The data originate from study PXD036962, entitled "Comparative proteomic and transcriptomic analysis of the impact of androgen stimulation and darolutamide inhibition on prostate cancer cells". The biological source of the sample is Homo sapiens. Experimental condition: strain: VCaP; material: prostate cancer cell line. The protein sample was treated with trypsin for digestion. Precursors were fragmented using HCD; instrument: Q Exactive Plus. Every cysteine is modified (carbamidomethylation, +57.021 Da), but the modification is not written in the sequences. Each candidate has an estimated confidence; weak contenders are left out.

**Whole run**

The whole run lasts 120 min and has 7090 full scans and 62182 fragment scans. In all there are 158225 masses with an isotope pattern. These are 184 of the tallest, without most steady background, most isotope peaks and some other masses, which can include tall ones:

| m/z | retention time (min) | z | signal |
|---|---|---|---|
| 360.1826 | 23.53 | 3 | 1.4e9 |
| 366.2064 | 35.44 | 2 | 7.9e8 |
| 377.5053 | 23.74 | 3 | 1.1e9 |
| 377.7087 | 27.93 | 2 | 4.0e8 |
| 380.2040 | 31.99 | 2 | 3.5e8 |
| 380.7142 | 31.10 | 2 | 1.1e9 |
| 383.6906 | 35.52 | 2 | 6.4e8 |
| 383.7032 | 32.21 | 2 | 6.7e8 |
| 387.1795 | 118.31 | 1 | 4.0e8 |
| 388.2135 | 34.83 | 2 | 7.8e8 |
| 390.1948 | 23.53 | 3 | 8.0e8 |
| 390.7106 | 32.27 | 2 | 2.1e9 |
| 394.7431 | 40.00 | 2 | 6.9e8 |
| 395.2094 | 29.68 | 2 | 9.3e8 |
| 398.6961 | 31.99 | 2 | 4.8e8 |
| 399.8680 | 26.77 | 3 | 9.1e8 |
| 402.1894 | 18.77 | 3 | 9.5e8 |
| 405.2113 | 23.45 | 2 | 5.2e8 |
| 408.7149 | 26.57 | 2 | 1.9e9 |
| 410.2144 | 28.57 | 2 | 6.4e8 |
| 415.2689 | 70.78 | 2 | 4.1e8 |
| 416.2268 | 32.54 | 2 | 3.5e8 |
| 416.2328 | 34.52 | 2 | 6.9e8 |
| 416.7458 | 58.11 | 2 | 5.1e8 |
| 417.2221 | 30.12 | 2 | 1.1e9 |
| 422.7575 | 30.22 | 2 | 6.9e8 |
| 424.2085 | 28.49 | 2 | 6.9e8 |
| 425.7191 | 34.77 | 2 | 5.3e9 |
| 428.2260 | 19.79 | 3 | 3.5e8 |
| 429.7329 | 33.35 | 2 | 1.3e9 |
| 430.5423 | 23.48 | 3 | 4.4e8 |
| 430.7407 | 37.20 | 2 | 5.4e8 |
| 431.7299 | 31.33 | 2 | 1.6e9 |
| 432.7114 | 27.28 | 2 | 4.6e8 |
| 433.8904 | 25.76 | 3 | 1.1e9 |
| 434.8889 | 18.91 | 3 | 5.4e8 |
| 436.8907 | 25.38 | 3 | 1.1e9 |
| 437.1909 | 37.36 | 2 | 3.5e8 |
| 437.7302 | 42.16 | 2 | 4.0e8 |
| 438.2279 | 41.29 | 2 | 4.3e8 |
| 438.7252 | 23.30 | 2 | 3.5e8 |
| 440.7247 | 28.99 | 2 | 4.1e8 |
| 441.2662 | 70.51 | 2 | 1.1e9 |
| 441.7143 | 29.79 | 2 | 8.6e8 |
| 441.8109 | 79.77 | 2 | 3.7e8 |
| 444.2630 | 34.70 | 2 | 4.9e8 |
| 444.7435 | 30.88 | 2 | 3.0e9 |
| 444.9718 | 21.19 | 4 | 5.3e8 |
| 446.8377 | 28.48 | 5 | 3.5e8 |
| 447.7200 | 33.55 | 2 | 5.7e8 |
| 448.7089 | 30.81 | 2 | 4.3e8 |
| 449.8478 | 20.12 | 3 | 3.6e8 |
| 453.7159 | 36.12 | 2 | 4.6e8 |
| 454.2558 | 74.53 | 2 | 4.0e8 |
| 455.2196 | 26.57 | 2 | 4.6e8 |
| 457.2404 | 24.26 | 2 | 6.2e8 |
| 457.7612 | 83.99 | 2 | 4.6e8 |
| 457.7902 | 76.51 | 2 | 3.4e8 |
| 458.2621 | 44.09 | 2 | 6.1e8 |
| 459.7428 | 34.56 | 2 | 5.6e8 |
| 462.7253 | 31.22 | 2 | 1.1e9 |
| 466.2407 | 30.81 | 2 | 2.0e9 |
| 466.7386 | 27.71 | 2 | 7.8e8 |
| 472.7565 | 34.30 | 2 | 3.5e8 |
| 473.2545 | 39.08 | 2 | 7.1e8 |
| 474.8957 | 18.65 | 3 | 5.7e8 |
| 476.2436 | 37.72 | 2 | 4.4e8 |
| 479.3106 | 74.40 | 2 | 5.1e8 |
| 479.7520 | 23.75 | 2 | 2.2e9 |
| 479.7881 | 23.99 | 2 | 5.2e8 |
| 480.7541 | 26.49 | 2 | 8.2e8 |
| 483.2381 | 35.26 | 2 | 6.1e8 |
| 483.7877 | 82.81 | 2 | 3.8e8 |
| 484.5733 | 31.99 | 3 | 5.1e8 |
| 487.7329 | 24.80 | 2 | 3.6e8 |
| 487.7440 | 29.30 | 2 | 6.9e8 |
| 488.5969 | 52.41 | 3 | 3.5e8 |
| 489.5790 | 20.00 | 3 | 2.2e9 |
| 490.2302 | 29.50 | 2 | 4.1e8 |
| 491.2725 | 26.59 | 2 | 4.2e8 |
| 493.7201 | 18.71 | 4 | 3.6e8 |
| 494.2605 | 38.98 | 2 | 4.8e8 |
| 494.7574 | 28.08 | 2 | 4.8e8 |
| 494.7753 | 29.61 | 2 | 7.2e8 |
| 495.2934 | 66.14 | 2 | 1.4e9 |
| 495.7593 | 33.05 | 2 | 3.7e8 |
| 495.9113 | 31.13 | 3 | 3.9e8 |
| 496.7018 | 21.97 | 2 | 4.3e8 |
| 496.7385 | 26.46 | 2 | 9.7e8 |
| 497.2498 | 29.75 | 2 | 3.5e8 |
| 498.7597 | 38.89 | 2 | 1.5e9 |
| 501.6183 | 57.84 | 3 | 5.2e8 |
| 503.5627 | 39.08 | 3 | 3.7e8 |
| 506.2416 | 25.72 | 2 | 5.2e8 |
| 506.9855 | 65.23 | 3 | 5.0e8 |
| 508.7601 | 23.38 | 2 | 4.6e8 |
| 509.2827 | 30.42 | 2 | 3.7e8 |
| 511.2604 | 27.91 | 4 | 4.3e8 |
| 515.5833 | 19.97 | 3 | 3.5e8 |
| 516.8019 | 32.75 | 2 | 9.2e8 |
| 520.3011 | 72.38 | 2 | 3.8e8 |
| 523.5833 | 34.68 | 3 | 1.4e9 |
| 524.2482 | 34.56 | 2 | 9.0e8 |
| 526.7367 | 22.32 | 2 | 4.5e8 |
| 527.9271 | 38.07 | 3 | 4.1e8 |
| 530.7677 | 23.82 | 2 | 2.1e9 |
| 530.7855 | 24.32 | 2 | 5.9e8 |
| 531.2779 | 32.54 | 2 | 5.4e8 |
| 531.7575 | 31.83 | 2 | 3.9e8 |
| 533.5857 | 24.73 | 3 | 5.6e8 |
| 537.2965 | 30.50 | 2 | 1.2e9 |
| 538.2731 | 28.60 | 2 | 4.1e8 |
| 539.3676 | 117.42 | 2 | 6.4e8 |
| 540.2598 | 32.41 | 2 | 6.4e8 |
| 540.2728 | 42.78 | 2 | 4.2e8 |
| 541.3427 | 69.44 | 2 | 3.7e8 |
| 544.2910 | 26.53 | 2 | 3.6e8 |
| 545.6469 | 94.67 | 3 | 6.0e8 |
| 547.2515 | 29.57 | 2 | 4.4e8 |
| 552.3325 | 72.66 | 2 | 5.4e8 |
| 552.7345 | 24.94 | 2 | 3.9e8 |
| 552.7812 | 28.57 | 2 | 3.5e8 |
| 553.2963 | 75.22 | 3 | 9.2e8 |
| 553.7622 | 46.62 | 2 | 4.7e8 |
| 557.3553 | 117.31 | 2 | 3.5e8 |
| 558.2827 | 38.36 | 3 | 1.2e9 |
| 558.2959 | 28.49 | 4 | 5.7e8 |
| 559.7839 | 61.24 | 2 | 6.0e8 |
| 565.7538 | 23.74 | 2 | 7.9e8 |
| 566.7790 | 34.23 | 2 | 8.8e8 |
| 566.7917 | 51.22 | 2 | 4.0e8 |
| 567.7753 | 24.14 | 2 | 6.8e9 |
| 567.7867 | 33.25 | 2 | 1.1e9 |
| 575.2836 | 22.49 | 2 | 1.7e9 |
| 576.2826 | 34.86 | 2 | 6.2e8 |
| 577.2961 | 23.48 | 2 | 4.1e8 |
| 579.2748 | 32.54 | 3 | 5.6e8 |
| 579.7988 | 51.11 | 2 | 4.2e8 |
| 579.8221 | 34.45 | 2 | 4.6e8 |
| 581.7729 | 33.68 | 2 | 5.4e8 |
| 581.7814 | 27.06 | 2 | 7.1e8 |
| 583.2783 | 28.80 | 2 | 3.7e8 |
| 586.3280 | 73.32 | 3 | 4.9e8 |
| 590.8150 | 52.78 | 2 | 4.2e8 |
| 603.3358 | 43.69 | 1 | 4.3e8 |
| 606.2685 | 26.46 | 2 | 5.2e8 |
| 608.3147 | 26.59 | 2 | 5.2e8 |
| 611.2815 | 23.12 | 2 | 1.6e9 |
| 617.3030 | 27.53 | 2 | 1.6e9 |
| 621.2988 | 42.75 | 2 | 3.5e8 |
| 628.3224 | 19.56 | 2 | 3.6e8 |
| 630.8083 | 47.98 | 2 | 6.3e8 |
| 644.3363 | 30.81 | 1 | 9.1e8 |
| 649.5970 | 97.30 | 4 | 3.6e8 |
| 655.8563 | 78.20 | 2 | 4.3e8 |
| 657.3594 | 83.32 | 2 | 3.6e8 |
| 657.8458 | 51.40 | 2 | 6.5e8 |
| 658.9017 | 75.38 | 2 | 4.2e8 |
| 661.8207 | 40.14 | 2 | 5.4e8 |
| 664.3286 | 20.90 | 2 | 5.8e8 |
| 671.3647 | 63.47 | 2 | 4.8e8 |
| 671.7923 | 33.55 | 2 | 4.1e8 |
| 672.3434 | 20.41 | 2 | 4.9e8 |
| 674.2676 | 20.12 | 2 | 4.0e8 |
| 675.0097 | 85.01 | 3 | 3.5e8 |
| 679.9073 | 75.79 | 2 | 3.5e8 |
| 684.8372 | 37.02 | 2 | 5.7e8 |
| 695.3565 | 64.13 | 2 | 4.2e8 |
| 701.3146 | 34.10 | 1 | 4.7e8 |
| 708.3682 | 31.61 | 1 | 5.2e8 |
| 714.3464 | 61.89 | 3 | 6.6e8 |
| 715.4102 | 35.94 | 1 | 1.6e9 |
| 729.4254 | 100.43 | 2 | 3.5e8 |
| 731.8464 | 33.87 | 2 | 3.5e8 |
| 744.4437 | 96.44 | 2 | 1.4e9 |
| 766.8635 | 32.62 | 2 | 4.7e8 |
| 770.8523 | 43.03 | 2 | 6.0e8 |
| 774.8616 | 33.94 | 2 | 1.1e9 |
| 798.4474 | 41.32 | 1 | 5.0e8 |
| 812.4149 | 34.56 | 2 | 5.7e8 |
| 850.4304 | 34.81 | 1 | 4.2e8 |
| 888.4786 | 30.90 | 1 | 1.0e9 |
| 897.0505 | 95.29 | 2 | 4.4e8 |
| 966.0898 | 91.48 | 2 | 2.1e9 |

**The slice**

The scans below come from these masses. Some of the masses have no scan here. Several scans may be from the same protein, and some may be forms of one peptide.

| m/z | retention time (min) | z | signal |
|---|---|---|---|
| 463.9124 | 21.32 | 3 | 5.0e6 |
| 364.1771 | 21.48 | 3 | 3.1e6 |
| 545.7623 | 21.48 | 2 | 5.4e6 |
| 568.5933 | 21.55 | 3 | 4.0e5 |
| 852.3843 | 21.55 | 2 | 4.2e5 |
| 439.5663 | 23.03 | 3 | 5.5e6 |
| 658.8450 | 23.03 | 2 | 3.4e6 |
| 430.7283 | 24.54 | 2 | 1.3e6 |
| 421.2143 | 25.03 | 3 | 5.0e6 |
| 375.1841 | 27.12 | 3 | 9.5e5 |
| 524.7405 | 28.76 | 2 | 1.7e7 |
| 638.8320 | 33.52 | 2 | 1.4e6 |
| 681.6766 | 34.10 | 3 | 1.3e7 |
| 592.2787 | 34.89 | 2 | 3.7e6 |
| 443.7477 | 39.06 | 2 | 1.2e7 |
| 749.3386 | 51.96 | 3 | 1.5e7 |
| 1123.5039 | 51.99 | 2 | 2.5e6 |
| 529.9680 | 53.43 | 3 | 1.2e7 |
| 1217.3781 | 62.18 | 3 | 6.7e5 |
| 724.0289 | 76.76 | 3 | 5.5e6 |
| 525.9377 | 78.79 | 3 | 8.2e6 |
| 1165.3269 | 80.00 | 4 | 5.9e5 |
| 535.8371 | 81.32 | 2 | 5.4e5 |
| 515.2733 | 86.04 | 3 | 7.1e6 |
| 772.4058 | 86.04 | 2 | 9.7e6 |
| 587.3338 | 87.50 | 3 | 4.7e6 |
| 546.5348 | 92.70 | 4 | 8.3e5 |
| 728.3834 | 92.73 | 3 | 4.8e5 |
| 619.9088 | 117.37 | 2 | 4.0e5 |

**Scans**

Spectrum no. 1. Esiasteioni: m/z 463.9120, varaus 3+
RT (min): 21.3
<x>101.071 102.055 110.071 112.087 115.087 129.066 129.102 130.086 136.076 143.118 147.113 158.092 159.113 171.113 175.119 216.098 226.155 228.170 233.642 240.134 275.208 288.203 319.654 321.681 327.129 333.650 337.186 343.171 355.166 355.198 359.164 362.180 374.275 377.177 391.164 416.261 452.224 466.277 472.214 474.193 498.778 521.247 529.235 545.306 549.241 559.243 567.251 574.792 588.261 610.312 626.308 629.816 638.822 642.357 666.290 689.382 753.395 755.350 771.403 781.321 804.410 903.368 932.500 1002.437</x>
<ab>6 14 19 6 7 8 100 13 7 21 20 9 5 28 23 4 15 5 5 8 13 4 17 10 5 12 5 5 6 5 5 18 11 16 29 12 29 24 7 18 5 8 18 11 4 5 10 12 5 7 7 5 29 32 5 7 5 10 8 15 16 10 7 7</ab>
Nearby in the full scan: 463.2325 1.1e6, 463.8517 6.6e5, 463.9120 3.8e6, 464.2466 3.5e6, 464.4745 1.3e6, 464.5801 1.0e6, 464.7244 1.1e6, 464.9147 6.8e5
Peaks accounted for: 147.113 -> y1 +K, 275.208 -> y2 +K, 374.275 -> y3 +V, 689.382 -> y6 +AED, 804.410 -> y7 +D, 932.500 -> y8 +K, 574.792 -> y10++ +SE, 610.312 -> y11++ +A, 638.822 -> y12++ +G, 171.113 -> b2 +LG, 129.102 -> y1-H2O, 130.086 -> y1-NH3, 629.816 -> y12-H2O++, 755.350 -> b8-NH3, 143.118 -> a2, 216.098 -> int GAS, 102.055 -> immonium E
Peptide: LGASEKDAEDVKK (confident)

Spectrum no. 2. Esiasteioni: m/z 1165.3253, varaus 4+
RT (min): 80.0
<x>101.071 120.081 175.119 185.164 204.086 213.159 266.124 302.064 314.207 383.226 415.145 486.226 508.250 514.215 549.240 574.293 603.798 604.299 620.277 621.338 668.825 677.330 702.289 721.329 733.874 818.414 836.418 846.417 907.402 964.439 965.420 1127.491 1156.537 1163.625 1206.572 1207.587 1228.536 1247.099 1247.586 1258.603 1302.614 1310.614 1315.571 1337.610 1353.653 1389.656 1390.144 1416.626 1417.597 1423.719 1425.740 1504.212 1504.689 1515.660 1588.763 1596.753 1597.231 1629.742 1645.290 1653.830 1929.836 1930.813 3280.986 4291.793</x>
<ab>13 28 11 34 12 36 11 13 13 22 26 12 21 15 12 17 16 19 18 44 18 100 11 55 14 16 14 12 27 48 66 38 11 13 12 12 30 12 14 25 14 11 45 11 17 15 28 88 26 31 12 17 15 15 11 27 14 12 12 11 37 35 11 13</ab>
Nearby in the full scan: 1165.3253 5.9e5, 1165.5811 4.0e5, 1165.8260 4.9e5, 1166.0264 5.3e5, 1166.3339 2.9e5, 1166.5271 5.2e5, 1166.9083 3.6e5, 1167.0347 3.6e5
Peaks accounted for: 1258.603 -> y10, 721.329 -> y18+++, 1247.099 -> y21++ +AFL, 1390.144 -> y24++ +SAQ, 1504.689 -> y26++ +TQ, 1596.753 -> y28++ +LA, 266.124 -> b2 +HQ, 508.250 -> b4 +EL, 621.338 -> b5 +L, 836.418 -> b7 +SQ, 1206.572 -> b10 +QQN, 603.798 -> b10++, 1353.653 -> b11 +F, 677.330 -> b11++, 733.874 -> b12++ +I, 1302.614 -> y22-NH3++, 604.299 -> b5-NH3, 818.414 -> b7-H2O, 668.825 -> b11-NH3++, 314.207 -> int LLS, 101.071 -> immonium Q, 120.081 -> immonium F
Peptide: HQELLSQQQNFILATQSAQAFLDQHGHN[Deamidated]LTPEEQQMLQQK (tentative); HQELLSQQQNFILATQSAQAFLDQHGHNLTPEEQQMLQQK as its M+1 isotope (doubtful); HQELLSQQQNFILATQSAQAFLDQ[Deamidated]HGHNLTPEEQQMLQQK (doubtful)

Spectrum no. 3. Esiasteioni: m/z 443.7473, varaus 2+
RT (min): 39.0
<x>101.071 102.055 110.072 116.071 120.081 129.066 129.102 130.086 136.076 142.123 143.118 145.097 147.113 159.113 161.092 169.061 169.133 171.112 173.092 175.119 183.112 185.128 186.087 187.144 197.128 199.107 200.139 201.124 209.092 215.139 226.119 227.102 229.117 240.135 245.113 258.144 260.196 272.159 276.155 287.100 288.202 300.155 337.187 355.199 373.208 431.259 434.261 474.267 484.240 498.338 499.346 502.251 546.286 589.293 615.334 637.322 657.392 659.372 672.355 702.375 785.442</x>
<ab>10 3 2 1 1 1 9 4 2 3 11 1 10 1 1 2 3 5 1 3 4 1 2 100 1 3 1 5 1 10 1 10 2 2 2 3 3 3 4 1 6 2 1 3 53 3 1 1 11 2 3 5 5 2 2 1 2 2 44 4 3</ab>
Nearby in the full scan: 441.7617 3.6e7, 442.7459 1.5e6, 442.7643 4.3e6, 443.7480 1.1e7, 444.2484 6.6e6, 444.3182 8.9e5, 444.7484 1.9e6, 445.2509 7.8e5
Peaks accounted for: 147.113 -> y1 +K, 276.155 -> y2 +E, 373.208 -> y3 +P, 502.251 -> y4 +E, 615.334 -> y5 +I, 672.355 -> y6 +G, 785.442 -> y7 +L, 215.139 -> b2 +TL, 272.159 -> b3 +G, 129.102 -> y1-H2O, 130.086 -> y1-NH3, 258.144 -> y2-H2O, 355.199 -> y3-H2O, 484.240 -> y4-H2O, 197.128 -> b2-H2O, 187.144 -> a2, 143.118 -> int LG-CO, 171.112 -> int LG, 199.107 -> int EP-CO, 209.092 -> int EP-H2O, 227.102 -> int EP, 300.155 -> int GIE, 102.055 -> immonium E
Peptide: TLGIEPEK (confident)

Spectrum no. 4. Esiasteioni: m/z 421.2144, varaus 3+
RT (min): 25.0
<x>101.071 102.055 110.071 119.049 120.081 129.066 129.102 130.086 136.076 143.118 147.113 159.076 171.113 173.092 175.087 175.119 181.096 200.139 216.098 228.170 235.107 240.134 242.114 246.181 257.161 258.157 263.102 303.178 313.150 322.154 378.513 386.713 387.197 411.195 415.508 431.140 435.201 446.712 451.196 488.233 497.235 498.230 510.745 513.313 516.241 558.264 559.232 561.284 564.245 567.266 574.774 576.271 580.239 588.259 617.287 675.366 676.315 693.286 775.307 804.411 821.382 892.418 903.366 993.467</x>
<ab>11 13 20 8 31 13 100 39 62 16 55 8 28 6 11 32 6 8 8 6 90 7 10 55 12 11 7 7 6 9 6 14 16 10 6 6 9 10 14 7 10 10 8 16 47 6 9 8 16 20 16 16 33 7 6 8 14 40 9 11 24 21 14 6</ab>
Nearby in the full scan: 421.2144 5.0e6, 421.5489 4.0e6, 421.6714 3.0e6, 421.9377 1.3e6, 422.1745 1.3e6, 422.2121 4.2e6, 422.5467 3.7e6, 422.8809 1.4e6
Against scan 1, this peptide measures about 128.09 Da lighter. The peaks in common include scan 1's b2 and y1. Shifted by that mass, divided by the ion's charge: scan 1's y3 to 246.181 (y2 here), y6 to 561.284 (y5 here), y7 to 676.315 (y6 here), y8 to 804.411 (y7 here), y10++ to 510.745 (y9++ here).
Peaks accounted for: 147.113 -> y1 +K, 246.181 -> y2 +V, 561.284 -> y5 +AED, 676.315 -> y6 +D, 804.411 -> y7 +K, 510.745 -> y9++ +SE, 574.774 -> y11++ +GA, 171.113 -> b2 +LG, 558.264 -> b11++, 129.102 -> y1-H2O, 130.086 -> y1-NH3, 228.170 -> y2-H2O, 143.118 -> a2, 216.098 -> int GAS, 431.140 -> int DAED, 102.055 -> immonium E
Peptide: LGASEKDAEDVK (confident)

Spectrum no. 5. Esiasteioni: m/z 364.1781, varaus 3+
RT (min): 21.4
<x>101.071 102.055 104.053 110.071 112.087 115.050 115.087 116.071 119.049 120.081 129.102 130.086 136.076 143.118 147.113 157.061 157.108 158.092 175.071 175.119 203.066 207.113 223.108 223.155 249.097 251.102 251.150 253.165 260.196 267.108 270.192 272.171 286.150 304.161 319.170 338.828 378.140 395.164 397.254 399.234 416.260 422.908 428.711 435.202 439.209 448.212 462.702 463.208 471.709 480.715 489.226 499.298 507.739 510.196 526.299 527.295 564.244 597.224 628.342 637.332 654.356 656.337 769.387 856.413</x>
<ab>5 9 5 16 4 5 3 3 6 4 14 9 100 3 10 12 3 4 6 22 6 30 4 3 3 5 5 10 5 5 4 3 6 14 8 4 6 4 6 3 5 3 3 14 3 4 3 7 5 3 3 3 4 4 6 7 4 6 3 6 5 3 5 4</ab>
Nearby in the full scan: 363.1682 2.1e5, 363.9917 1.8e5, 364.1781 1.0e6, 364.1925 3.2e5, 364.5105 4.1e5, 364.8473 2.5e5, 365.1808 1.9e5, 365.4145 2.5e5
Peaks accounted for: 147.113 -> y1 +K, 260.196 -> y2 +I, 397.254 -> y3 +H, 526.299 -> y4 +E, 654.356 -> y5 +Q, 769.387 -> y6 +D, 856.413 -> y7 +S, 428.711 -> y7++, 129.102 -> y1-H2O, 130.086 -> y1-NH3, 637.332 -> y5-NH3, 319.170 -> y5-NH3++, 207.113 -> a2, 175.071 -> int SD-CO, 203.066 -> int SD, 223.108 -> int YS-CO, 223.155 -> int HI-CO, 249.097 -> int EH-H2O, 251.102 -> int YS, 251.150 -> int HI, 267.108 -> int EH, 395.164 -> int QEH, 510.196 -> int DQEH, 101.071 -> immonium Q, 102.055 -> immonium E, 110.071 -> immonium H, 136.076 -> immonium Y
Peptide: AYSDQEHIK (confident)

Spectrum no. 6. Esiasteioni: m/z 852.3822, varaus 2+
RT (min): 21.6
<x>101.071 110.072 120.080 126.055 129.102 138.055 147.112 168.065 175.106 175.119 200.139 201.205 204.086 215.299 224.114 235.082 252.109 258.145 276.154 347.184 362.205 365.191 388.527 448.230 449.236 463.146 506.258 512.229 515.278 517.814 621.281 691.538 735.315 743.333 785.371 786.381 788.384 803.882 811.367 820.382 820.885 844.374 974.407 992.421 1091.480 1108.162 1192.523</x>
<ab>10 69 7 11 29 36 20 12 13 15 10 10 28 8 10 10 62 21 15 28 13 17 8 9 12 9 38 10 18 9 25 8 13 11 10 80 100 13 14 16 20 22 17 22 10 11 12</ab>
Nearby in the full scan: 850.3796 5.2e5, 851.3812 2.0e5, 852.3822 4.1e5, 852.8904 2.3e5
Peaks accounted for: 147.112 -> y1 +K, 362.205 -> y3 +SQ, 449.236 -> y4 +S, 506.258 -> y5 +G, 621.281 -> y6 +N[Deamidated], 735.315 -> y7 +N, 992.421 -> y9 +EQ, 1091.480 -> y10 +V, 1192.523 -> y11 +T, 252.109 -> b2 +HN, 365.191 -> b3 +L, 512.229 -> b4 +M[Oxidation], 129.102 -> y1-H2O, 258.145 -> y2-NH3, 974.407 -> y9-H2O, 235.082 -> b2-NH3, 347.184 -> b3-H2O, 448.230 -> b4-CH4SO, 224.114 -> a2, 820.382 -> precursor-CH4SO++, 101.071 -> immonium Q, 110.072 -> immonium H, 820.885 -> precursor-CH4SO++ isotope
Peptide: HNLM[Oxidation]TVEQNN[Deamidated]GSSQK (confident)

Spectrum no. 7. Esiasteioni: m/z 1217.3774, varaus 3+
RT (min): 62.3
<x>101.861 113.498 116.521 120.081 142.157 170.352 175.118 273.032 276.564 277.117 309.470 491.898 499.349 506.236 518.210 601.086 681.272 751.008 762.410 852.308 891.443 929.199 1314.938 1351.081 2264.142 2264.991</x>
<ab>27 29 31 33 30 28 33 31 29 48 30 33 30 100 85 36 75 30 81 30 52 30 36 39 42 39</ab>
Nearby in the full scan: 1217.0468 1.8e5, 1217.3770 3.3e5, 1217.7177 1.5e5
Peaks accounted for: -
Peptide: unidentified

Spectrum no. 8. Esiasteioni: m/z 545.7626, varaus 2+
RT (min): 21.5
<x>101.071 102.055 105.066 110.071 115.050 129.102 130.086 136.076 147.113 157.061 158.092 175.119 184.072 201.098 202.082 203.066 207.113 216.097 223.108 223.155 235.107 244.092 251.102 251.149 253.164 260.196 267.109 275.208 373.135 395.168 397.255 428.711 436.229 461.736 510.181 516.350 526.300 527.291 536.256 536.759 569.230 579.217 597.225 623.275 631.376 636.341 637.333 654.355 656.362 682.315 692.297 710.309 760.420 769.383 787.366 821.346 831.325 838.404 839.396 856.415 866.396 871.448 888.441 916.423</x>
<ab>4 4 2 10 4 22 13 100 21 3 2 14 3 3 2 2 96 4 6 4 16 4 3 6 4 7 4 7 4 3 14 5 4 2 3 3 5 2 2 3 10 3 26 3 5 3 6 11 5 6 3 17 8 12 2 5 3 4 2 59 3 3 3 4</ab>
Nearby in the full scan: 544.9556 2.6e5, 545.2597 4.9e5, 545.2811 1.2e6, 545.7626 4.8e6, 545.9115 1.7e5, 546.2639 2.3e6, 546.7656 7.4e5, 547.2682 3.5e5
The same neutral mass as scan 5, in a different charge state and at about the same time. The peaks in common include scan 5's y1, y2, y3, y4, y5, y6, y7 and y7++.
Peaks accounted for: 147.113 -> y1 +K, 260.196 -> y2 +I, 397.255 -> y3 +H, 526.300 -> y4 +E, 654.355 -> y5 +Q, 769.383 -> y6 +D, 856.415 -> y7 +S, 428.711 -> y7++, 235.107 -> b2 +AY, 831.325 -> b7, 129.102 -> y1-H2O, 130.086 -> y1-NH3, 636.341 -> y5-H2O, 637.333 -> y5-NH3, 838.404 -> y7-H2O, 839.396 -> y7-NH3, 207.113 -> a2, 536.759 -> precursor-H2O++, 203.066 -> int SD, 216.097 -> int DQ-CO, 223.108 -> int YS-CO, 223.155 -> int HI-CO, 244.092 -> int DQ, 251.102 -> int YS, 251.149 -> int HI, 267.109 -> int EH, 373.135 -> int DQE, 395.168 -> int QEH, 101.071 -> immonium Q, 102.055 -> immonium E, 110.071 -> immonium H, 136.076 -> immonium Y
Peptide: AYSDQEHIK (confident)

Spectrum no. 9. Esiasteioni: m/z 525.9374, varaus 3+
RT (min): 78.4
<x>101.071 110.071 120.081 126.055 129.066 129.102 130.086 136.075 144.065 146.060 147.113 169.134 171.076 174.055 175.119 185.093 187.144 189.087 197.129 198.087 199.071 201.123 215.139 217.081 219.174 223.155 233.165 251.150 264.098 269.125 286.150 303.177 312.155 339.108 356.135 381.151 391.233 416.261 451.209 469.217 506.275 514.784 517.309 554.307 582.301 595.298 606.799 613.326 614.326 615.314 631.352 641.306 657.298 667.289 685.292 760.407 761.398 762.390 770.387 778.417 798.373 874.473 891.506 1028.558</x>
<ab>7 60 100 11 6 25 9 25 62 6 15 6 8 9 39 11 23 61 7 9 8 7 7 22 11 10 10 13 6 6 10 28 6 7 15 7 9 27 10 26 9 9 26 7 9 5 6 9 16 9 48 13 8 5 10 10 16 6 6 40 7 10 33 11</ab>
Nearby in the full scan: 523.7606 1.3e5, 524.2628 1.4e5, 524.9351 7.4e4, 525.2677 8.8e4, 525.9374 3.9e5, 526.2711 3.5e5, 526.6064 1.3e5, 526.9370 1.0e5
Peaks accounted for: 175.119 -> y1 +R, 303.177 -> y2 +Q, 416.261 -> y3 +L, 517.309 -> y4 +T, 631.352 -> y5 +N, 778.417 -> y6 +F, 891.506 -> y7 +L, 1028.558 -> y8 +H, 514.784 -> y8++, 217.081 -> b2 +DT, 685.292 -> b5 +LW[Dioxidation]H, 798.373 -> b6 +L, 286.150 -> y2-NH3, 614.326 -> y5-NH3, 760.407 -> y6-H2O, 761.398 -> y6-NH3, 874.473 -> y7-NH3, 506.275 -> y8-NH3++, 199.071 -> b2-H2O, 312.155 -> b3-H2O, 667.289 -> b5-H2O, 189.087 -> a2, 657.298 -> a5, 187.144 -> int TL-CO, 197.129 -> int TL-H2O, 215.139 -> int TL, 223.155 -> int HL-CO, 251.150 -> int HL, 356.135 -> int W[Dioxidation]H, 469.217 -> int LW[Dioxidation]H, 582.301 -> int LW[Dioxidation]HL, 101.071 -> immonium Q, 110.071 -> immonium H, 120.081 -> immonium F
Peptide: DTLW[Dioxidation]HLFNTLQR (fairly confident)

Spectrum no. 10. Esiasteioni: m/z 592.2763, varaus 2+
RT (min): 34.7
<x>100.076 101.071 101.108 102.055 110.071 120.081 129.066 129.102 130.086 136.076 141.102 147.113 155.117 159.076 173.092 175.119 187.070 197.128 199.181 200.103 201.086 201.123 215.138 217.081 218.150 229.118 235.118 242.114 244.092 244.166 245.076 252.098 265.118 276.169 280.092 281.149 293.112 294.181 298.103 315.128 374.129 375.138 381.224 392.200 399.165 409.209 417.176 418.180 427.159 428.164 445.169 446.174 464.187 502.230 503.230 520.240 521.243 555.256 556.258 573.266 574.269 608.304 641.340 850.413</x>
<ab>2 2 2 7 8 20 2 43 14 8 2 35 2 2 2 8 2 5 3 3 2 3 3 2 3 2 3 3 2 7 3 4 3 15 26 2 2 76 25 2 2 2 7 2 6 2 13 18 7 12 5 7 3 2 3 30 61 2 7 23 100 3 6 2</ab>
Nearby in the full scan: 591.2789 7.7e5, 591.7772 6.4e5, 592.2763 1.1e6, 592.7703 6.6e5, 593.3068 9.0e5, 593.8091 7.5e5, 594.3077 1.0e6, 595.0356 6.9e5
Peaks accounted for: -
Peptide: no confident match

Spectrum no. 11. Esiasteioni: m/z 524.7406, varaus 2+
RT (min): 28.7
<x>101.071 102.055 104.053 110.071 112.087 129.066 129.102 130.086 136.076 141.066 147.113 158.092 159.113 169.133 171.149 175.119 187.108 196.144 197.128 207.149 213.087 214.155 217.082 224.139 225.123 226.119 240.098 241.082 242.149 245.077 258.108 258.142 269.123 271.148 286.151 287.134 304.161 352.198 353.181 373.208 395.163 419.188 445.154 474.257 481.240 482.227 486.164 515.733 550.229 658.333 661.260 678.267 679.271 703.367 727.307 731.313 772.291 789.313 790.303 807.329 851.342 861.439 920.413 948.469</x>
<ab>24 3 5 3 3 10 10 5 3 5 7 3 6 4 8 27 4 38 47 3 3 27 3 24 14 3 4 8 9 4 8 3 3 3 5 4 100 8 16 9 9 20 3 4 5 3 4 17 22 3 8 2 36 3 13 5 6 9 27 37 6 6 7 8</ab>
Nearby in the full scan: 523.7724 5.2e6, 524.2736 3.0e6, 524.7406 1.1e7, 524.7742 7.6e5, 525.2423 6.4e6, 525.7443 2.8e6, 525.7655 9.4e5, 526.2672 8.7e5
Peaks accounted for: 175.119 -> y1 +R, 304.161 -> y2 +E, 419.188 -> y3 +D, 550.229 -> y4 +M, 679.271 -> y5 +E, 807.329 -> y6 +Q, 920.413 -> y7 +L, 242.149 -> b2 +QL, 158.092 -> y1-NH3, 286.151 -> y2-H2O, 287.134 -> y2-NH3, 661.260 -> y5-H2O, 789.313 -> y6-H2O, 790.303 -> y6-NH3, 395.163 -> y6-H2O++, 224.139 -> b2-H2O, 225.123 -> b2-NH3, 352.198 -> b3-H2O, 353.181 -> b3-NH3, 481.240 -> b4-H2O, 482.227 -> b4-NH3, 727.307 -> b6-H2O, 101.071 -> a1, 214.155 -> a2, 515.733 -> precursor-H2O++, 217.082 -> int DE-CO, 240.098 -> int QE-H2O, 245.077 -> int DE, 258.108 -> int QE, 102.055 -> immonium E, 104.053 -> immonium M, 112.087 -> immonium R-NH3
Peptide: QLQEMDER (confident)

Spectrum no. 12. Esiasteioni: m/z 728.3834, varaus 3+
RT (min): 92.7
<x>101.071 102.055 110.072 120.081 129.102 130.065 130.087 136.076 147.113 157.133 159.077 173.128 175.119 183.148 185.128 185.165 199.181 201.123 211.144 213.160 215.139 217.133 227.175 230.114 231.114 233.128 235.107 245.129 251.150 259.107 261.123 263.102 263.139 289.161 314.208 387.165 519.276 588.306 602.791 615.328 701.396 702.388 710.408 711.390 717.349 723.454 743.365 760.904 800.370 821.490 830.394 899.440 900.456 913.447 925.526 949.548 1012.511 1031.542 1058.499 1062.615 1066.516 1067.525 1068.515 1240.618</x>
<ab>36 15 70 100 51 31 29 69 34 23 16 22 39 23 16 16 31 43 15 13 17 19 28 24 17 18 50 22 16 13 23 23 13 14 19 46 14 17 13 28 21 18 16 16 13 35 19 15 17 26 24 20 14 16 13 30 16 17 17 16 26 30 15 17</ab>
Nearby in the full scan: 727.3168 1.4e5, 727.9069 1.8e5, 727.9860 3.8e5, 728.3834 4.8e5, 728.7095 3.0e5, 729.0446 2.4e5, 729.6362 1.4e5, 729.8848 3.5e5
Peaks accounted for: 147.113 -> y1 +K, 519.276 -> y4 +EKD, 743.365 -> y6 +SH, 830.394 -> y7 +S, 1058.499 -> y9 +DL, 760.904 -> y13++, 259.107 -> b2 +[Gln->pyro-Glu]-QF, 387.165 -> b3 +Q, 800.370 -> b6 +YLH, 899.440 -> b7 +V, 1012.511 -> b8 +L, 1240.618 -> b10 +LD, 129.102 -> y1-H2O, 130.087 -> y1-NH3, 231.114 -> a2, 101.071 -> immonium Q, 102.055 -> immonium E, 110.072 -> immonium H, 120.081 -> immonium F, 136.076 -> immonium Y
Peptide: [Gln->pyro-Glu]-QFQYLHVLLDLSSHEKDK (fairly confident)

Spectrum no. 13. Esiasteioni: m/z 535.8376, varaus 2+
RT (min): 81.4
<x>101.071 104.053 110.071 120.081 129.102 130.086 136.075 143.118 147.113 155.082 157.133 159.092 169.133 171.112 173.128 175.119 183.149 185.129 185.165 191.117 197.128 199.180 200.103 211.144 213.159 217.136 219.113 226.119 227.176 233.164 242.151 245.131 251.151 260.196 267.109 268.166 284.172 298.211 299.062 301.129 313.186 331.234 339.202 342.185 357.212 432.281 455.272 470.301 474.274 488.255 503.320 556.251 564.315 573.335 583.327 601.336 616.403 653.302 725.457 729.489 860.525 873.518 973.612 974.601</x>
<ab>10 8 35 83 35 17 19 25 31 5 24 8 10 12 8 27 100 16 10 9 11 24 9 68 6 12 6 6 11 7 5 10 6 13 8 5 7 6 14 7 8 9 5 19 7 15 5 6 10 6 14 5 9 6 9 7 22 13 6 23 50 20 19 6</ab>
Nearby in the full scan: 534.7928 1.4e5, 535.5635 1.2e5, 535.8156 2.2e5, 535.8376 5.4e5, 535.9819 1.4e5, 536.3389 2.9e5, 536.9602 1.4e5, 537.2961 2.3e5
Peaks accounted for: 147.113 -> y1 +K, 260.196 -> y2 +L, 331.234 -> y3 +A, 432.281 -> y4 +T, 503.320 -> y5 +A, 616.403 -> y6 +L, 729.489 -> y7 +L, 860.525 -> y8 +M, 973.612 -> y9 +L, 211.144 -> b2 +PL, 342.185 -> b3 +M, 455.272 -> b4 +L, 129.102 -> y1-H2O, 130.086 -> y1-NH3, 183.149 -> a2, 298.211 -> int LLA, 357.212 -> int LATA, 104.053 -> immonium M
Peptide: PLMLLATALK (confident)

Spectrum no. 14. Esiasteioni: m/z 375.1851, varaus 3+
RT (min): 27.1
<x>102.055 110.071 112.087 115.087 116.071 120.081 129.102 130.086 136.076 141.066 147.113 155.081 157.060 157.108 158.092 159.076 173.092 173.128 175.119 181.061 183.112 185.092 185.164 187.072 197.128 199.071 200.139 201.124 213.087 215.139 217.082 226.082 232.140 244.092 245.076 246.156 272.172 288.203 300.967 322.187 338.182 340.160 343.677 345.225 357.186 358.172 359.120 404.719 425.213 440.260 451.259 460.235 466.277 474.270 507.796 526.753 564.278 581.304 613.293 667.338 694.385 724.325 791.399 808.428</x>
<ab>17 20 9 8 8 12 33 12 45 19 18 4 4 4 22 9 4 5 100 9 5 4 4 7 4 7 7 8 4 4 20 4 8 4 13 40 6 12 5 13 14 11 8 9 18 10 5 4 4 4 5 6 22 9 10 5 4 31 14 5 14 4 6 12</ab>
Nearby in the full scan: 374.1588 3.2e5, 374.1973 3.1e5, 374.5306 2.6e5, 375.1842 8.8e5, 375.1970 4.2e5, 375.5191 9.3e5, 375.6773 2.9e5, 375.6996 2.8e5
Peaks accounted for: 175.119 -> y1 +R, 338.182 -> y2 +Y, 466.277 -> y3 +K, 581.304 -> y4 +D, 694.385 -> y5 +I, 808.428 -> y6 +N, 404.719 -> y6++, 526.753 -> y8++ +DE, 187.072 -> b2 +AD, 157.108 -> y1-H2O, 158.092 -> y1-NH3, 564.278 -> y4-NH3, 791.399 -> y6-NH3, 460.235 -> y7-H2O++, 159.076 -> a2, 359.120 -> int DEN, 102.055 -> immonium E, 112.087 -> immonium R-NH3, 136.076 -> immonium Y
Peptide: ADENIDKYR (confident)

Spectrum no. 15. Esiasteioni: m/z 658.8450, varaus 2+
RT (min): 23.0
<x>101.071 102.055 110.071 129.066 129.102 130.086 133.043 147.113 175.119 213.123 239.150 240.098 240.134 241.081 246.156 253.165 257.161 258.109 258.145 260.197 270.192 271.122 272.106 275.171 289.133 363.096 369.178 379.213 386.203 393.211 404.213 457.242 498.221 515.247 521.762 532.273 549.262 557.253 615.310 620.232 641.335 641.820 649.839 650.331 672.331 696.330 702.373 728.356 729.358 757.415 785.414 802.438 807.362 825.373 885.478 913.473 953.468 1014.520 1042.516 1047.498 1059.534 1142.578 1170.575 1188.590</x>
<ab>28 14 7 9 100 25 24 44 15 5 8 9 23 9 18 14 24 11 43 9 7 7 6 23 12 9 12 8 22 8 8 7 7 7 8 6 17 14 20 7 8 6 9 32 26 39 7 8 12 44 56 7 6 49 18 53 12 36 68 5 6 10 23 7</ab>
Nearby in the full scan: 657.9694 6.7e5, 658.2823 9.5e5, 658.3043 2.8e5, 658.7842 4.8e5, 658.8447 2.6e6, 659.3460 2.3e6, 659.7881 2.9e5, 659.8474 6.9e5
Peaks accounted for: 147.113 -> y1 +K, 275.171 -> y2 +Q, 404.213 -> y3 +E, 532.273 -> y4 +Q, 702.373 -> y6 +GL, 1047.498 -> y9 +ESE, 270.192 -> b2 +LR, 615.310 -> b5 +ESE, 672.331 -> b6 +G, 785.414 -> b7 +L, 393.211 -> b7++, 913.473 -> b8 +Q, 457.242 -> b8++, 1042.516 -> b9 +E, 521.762 -> b9++, 1170.575 -> b10 +Q, 129.102 -> y1-H2O, 130.086 -> y1-NH3, 257.161 -> y2-H2O, 258.145 -> y2-NH3, 386.203 -> y3-H2O, 515.247 -> y4-NH3, 253.165 -> b2-NH3, 757.415 -> a7, 885.478 -> a8, 1014.520 -> a9, 1142.578 -> a10, 649.839 -> precursor-H2O++, 650.331 -> precursor-NH3++, 240.098 -> int QE-H2O, 258.109 -> int QE, 101.071 -> immonium Q, 102.055 -> immonium E
Peptide: LRESEGLQEQK (confident)

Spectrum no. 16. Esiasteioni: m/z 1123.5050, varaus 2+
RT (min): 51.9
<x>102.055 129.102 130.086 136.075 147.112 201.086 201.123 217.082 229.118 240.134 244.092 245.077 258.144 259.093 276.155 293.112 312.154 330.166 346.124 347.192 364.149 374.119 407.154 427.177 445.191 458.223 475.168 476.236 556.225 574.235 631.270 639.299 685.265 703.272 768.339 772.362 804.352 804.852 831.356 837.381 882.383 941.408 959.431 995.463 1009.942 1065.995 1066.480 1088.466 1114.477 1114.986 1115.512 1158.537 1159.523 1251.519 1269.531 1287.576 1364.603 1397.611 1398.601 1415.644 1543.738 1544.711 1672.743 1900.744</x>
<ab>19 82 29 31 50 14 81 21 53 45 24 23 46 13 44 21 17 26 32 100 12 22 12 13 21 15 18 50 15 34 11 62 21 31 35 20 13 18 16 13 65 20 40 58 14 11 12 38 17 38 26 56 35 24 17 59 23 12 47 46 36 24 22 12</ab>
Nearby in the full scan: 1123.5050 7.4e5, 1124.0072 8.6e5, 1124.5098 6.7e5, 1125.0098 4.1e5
Peaks accounted for: 147.112 -> y1 +K, 276.155 -> y2 +E, 347.192 -> y3 +A, 476.236 -> y4 +E, 639.299 -> y5 +Y, 768.339 -> y6 +E, 882.383 -> y7 +N, 995.463 -> y8 +L, 1158.537 -> y9 +Y, 1287.576 -> y10 +E, 1415.644 -> y11 +Q, 1543.738 -> y12 +K, 772.362 -> y12++, 1672.743 -> y13 +E, 1065.995 -> y17++, 229.118 -> b2 +DL, 330.166 -> b3 +T, 445.191 -> b4 +D, 574.235 -> b5 +E, 703.272 -> b6 +E, 831.356 -> b7 +K, 959.431 -> b8 +Q, 1088.466 -> b9 +E, 1251.519 -> b10 +Y, 1364.603 -> b11 +L, 804.352 -> b13++ +NE, 129.102 -> y1-H2O, 130.086 -> y1-NH3, 258.144 -> y2-H2O, 458.223 -> y4-H2O, 1397.611 -> y11-H2O, 1398.601 -> y11-NH3, 312.154 -> b3-H2O, 427.177 -> b4-H2O, 556.225 -> b5-H2O, 685.265 -> b6-H2O, 941.408 -> b8-H2O, 201.123 -> a2, 1114.477 -> precursor-H2O++, 1114.986 -> precursor-NH3++, 201.086 -> int EA, 217.082 -> int TD, 244.092 -> int NE, 245.077 -> int DE, 259.093 -> int EE, 293.112 -> int EY, 346.124 -> int TDE, 364.149 -> int YEA, 374.119 -> int DEE, 407.154 -> int NEY, 475.168 -> int TDEE, 102.055 -> immonium E, 136.075 -> immonium Y, 804.852 -> b13++ isotope
Peptide: DLTDEEKQEYLNEYEAEK (confident)

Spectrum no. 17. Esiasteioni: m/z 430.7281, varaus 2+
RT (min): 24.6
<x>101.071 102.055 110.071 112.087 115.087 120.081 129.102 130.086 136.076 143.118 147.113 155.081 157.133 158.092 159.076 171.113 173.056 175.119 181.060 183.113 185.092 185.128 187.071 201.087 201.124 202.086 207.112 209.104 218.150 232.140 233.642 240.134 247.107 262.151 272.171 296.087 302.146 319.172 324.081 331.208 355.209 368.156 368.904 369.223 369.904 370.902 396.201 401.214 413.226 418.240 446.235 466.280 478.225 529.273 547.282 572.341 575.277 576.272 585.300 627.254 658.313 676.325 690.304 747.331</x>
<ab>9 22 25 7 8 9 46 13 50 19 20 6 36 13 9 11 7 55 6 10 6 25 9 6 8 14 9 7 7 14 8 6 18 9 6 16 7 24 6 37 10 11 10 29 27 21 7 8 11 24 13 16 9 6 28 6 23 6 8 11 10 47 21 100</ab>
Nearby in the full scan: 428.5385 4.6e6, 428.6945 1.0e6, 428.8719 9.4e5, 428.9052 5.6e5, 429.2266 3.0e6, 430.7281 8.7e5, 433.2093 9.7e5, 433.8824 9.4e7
Peaks accounted for: 175.119 -> y1 +R, 232.140 -> y2 +G, 319.172 -> y3 +S, 418.240 -> y4 +V, 547.282 -> y5 +E, 676.325 -> y6 +E, 185.128 -> b2 +LA, 158.092 -> y1-NH3, 302.146 -> y3-NH3, 401.214 -> y4-NH3, 529.273 -> y5-H2O, 658.313 -> y6-H2O, 157.133 -> a2, 102.055 -> immonium E, 112.087 -> immonium R-NH3
Peptide: LAEEVSGR (confident)

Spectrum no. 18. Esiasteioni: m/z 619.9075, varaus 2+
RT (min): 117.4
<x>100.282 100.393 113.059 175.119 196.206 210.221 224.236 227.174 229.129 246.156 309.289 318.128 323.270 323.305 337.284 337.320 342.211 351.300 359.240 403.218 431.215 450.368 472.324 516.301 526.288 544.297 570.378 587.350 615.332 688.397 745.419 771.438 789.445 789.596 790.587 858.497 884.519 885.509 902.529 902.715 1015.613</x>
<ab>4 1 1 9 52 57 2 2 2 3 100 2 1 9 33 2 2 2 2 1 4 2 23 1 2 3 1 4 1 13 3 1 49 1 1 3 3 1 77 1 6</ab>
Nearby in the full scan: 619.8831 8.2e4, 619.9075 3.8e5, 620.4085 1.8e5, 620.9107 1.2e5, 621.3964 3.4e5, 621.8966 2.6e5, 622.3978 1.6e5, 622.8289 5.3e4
Peaks accounted for: -
Peptide: no peptide assigned

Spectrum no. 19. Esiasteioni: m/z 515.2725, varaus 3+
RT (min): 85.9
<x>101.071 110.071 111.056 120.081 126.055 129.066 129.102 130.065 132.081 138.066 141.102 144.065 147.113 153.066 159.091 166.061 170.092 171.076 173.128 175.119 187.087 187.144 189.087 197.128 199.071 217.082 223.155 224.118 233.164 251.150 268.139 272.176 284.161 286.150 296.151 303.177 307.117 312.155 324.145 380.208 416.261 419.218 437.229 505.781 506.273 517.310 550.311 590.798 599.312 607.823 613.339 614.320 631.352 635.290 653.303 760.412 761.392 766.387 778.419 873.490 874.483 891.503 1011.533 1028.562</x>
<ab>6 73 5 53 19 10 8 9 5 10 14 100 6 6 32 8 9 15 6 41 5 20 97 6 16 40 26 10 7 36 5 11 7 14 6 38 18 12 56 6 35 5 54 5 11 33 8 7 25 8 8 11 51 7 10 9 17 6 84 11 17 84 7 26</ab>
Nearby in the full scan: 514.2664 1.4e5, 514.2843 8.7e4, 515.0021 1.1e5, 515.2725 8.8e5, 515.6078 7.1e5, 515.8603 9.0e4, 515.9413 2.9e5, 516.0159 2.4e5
Relative to scan 9, this peptide measures about 31.99 Da lighter. Shared peaks include scan 9's y1, y2, y3, y4, y5, y6, y7 and y8. Shifted by that mass: scan 9's b5 to 653.303, b6 to 766.387.
Peaks accounted for: 175.119 -> y1 +R, 303.177 -> y2 +Q, 416.261 -> y3 +L, 517.310 -> y4 +T, 631.352 -> y5 +N, 778.419 -> y6 +F, 891.503 -> y7 +L, 1028.562 -> y8 +H, 607.823 -> y9++ +W, 217.082 -> b2 +DT, 653.303 -> b5 +LWH, 766.387 -> b6 +L, 286.150 -> y2-NH3, 613.339 -> y5-H2O, 614.320 -> y5-NH3, 760.412 -> y6-H2O, 761.392 -> y6-NH3, 873.490 -> y7-H2O, 874.483 -> y7-NH3, 1011.533 -> y8-NH3, 505.781 -> y8-H2O++, 506.273 -> y8-NH3++, 599.312 -> y9-NH3++, 199.071 -> b2-H2O, 312.155 -> b3-H2O, 635.290 -> b5-H2O, 189.087 -> a2, 223.155 -> int HL-CO, 251.150 -> int HL, 296.151 -> int WH-CO, 324.145 -> int WH, 437.229 -> int LWH, 550.311 -> int LWHL, 101.071 -> immonium Q, 110.071 -> immonium H, 120.081 -> immonium F, 159.091 -> immonium W
Peptide: DTLWHLFNTLQR (confident)

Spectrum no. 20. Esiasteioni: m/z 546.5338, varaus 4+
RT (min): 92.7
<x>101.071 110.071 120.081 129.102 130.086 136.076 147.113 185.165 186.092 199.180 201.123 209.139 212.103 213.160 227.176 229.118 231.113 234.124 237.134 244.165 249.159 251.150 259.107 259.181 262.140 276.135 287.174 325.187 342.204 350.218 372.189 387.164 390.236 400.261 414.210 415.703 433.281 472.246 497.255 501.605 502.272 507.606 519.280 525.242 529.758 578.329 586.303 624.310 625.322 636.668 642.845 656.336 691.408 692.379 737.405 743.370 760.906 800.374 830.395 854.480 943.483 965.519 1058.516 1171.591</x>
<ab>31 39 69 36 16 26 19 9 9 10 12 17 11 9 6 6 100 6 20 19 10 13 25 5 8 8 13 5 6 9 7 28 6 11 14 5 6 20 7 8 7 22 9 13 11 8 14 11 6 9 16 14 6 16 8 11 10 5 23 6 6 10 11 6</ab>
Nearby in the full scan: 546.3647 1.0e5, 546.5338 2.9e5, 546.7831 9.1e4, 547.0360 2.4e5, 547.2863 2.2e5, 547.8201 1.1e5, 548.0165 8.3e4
Same neutral mass as scan 12, at another charge and at about the same time. The peaks in common include that scan's b3, b6, y1, y4, y6, y7, y9 and y13++.
Peaks accounted for: 147.113 -> y1 +K, 262.140 -> y2 +D, 390.236 -> y3 +K, 519.280 -> y4 +E, 656.336 -> y5 +H, 743.370 -> y6 +S, 372.189 -> y6++, 830.395 -> y7 +S, 415.703 -> y7++, 943.483 -> y8 +L, 472.246 -> y8++, 1058.516 -> y9 +D, 529.758 -> y9++, 1171.591 -> y10 +L, 586.303 -> y10++, 642.845 -> y11++ +L, 692.379 -> y12++ +V, 760.906 -> y13++ +H, 507.606 -> y13+++, 259.107 -> b2 +[Gln->pyro-Glu]-QF, 387.164 -> b3 +Q, 800.374 -> b6 +YLH, 129.102 -> y1-H2O, 130.086 -> y1-NH3, 231.113 -> a2, 185.165 -> int VL-CO, 199.180 -> int LL-CO, 201.123 -> int LS, 209.139 -> int HV-CO, 213.160 -> int VL, 227.176 -> int LL, 229.118 -> int LD, 237.134 -> int HV, 251.150 -> int LH, 276.135 -> int FQ, 342.204 -> int LLD, 350.218 -> int LHV, 414.210 -> int YLH, 101.071 -> immonium Q, 110.071 -> immonium H, 120.081 -> immonium F, 136.076 -> immonium Y
Peptide: [Gln->pyro-Glu]-QFQYLHVLLDLSSHEKDK (confident)

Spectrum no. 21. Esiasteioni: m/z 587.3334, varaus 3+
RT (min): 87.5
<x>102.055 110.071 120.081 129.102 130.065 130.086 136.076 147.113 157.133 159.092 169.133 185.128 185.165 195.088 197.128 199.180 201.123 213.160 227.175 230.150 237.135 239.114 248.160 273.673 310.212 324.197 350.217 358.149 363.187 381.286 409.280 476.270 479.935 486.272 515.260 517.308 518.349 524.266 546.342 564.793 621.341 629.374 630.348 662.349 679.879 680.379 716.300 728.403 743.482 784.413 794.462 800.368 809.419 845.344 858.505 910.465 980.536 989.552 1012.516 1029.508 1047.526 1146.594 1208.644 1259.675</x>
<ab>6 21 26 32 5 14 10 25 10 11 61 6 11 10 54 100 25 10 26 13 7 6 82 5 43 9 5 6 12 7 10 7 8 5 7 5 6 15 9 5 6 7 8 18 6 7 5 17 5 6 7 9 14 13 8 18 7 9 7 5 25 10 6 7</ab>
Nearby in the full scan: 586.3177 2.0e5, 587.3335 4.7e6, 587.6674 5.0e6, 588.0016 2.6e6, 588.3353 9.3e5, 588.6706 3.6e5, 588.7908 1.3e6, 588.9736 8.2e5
Peaks accounted for: 147.113 -> y1 +K, 248.160 -> y2 +T, 129.102 -> y1-H2O, 130.086 -> y1-NH3, 230.150 -> y2-H2O, 102.055 -> immonium E, 120.081 -> immonium F, 136.076 -> immonium Y
Peptide: KIYDFLIREGYITK as its M+1 isotope (doubtful); ESIAEHKPHIDKLLK as its M+2 isotope (doubtful)
More than one peptide fits the precursor and some of the fragments.

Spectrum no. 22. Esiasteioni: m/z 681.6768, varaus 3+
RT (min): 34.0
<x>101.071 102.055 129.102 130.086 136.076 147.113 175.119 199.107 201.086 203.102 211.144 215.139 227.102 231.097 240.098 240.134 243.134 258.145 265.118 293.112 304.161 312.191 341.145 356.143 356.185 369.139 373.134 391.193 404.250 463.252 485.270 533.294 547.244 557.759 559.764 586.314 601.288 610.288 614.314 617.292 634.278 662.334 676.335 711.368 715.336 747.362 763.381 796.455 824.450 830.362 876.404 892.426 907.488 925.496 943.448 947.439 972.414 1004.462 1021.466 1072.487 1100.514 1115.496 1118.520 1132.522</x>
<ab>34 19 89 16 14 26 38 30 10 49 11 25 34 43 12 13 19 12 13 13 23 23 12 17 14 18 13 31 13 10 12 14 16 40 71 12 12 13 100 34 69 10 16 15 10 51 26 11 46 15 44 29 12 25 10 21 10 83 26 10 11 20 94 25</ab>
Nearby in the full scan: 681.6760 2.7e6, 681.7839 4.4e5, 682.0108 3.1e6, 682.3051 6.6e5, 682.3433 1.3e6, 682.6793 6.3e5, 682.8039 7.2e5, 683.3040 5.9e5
Peaks accounted for: 147.113 -> y1 +K, 404.250 -> y3 +KE, 533.294 -> y4 +E, 662.334 -> y5 +E, 763.381 -> y6 +T, 892.426 -> y7 +E, 1021.466 -> y8 +E, 1118.520 -> y9 +P, 559.764 -> y9++, 610.288 -> y10++ +T, 485.270 -> b5, 614.314 -> b6 +E, 711.368 -> b7 +P, 356.185 -> b7++, 824.450 -> b8 +L, 925.496 -> b9 +T, 463.252 -> b9++, 129.102 -> y1-H2O, 130.086 -> y1-NH3, 258.145 -> y2-H2O, 1100.514 -> y9-H2O, 601.288 -> y10-H2O++, 199.107 -> b4-NH3++, 907.488 -> b9-H2O, 586.314 -> a6, 796.455 -> a8, 201.086 -> int AE, 203.102 -> int ET-CO, 211.144 -> int PL, 215.139 -> int LT, 227.102 -> int EP, 231.097 -> int ET, 312.191 -> int PLT, 356.143 -> int PEE, 373.134 -> int DGAE, 102.055 -> immonium E
Peptide: KIDGAEPLTPEETEEKEK (confident)

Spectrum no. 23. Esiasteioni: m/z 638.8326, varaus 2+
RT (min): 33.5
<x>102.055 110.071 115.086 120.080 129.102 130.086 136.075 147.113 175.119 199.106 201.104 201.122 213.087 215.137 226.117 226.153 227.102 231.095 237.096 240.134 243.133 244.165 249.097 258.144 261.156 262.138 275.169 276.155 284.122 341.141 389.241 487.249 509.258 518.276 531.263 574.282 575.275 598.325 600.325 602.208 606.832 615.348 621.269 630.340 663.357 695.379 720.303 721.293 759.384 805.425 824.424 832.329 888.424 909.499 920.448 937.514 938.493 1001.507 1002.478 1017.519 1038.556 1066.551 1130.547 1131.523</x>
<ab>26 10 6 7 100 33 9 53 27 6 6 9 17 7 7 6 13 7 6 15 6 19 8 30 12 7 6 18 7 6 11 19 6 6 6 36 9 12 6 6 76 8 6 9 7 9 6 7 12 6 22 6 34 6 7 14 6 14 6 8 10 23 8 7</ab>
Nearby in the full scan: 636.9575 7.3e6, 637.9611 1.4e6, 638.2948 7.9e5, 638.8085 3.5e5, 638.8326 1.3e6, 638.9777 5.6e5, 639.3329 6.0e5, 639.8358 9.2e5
Peaks accounted for: 147.113 -> y1 +K, 276.155 -> y2 +E, 389.241 -> y3 +L, 518.276 -> y4 +E, 531.263 -> b4, 630.340 -> b5 +V, 759.384 -> b6 +E, 888.424 -> b7 +E, 1001.507 -> b8 +L, 1130.547 -> b9 +E, 129.102 -> y1-H2O, 130.086 -> y1-NH3, 258.144 -> y2-H2O, 695.379 -> b6-CH4SO, 824.424 -> b7-CH4SO, 937.514 -> b8-CH4SO, 1066.551 -> b9-CH4SO, 606.832 -> precursor-CH4SO++, 102.055 -> immonium E
Peptide: RINM[Oxidation]VEELEK (confident)

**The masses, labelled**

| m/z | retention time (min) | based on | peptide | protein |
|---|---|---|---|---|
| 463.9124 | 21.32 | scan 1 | LGASEKDAEDVKK | PKN2 |
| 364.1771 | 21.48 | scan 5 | AYSDQEHIK | CHD2 |
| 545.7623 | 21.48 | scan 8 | AYSDQEHIK | CHD2 |
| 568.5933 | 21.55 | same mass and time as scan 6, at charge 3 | HNLM[Oxidation]TVEQNN[Deamidated]GSSQK | PRP4K |
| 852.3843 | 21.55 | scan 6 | HNLM[Oxidation]TVEQNN[Deamidated]GSSQK | PRP4K |
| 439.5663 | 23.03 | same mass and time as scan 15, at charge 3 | LRESEGLQEQK | TEX10 |
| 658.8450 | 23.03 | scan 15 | LRESEGLQEQK | TEX10 |
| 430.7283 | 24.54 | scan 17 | LAEEVSGR | IGSF3 |
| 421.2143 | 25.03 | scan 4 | LGASEKDAEDVK | PKN2 |
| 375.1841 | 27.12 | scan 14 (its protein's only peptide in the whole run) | ADENIDKYR | ERCC6 (or a close relative) (rests on one peptide) |
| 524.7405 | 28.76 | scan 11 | QLQEMDER | FNBP1L |
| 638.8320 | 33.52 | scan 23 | RINM[Oxidation]VEELEK | KARS1 |
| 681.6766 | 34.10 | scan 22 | KIDGAEPLTPEETEEKEK | SMARCA1 |
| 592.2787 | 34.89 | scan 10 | unknown | - |
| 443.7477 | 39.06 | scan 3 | TLGIEPEK | THUMPD1 |
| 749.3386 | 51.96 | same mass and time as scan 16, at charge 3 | DLTDEEKQEYLNEYEAEK | SMARCE1 |
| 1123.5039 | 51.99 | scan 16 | DLTDEEKQEYLNEYEAEK | SMARCE1 |
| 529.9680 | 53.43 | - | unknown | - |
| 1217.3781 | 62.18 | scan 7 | unknown | - |
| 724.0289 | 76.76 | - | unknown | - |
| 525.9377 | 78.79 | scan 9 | DTLW[Dioxidation]HLFNTLQR | MAVS |
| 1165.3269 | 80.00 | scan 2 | HQELLSQQQNFILATQSAQAFLDQHGHN[Deamidated]LTPEEQQMLQQK (only a guess) | MACF1, if the peptide is right |
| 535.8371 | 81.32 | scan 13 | PLMLLATALK | PPP1R37 |
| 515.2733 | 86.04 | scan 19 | DTLWHLFNTLQR | MAVS |
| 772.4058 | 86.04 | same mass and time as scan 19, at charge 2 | DTLWHLFNTLQR | MAVS |
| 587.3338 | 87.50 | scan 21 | KIYDFLIREGYITK as its M+1 isotope (only a guess) | - |
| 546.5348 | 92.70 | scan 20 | [Gln->pyro-Glu]-QFQYLHVLLDLSSHEKDK | SYMPK |
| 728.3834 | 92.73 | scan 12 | [Gln->pyro-Glu]-QFQYLHVLLDLSSHEKDK | SYMPK |
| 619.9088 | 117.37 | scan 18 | unknown | - |

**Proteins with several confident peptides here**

- Scans 1 and 4: 2 peptides of Serine/threonine-protein kinase N2 (PKN2, Q16513). These scans cover residues 900-912 of its 984 residues.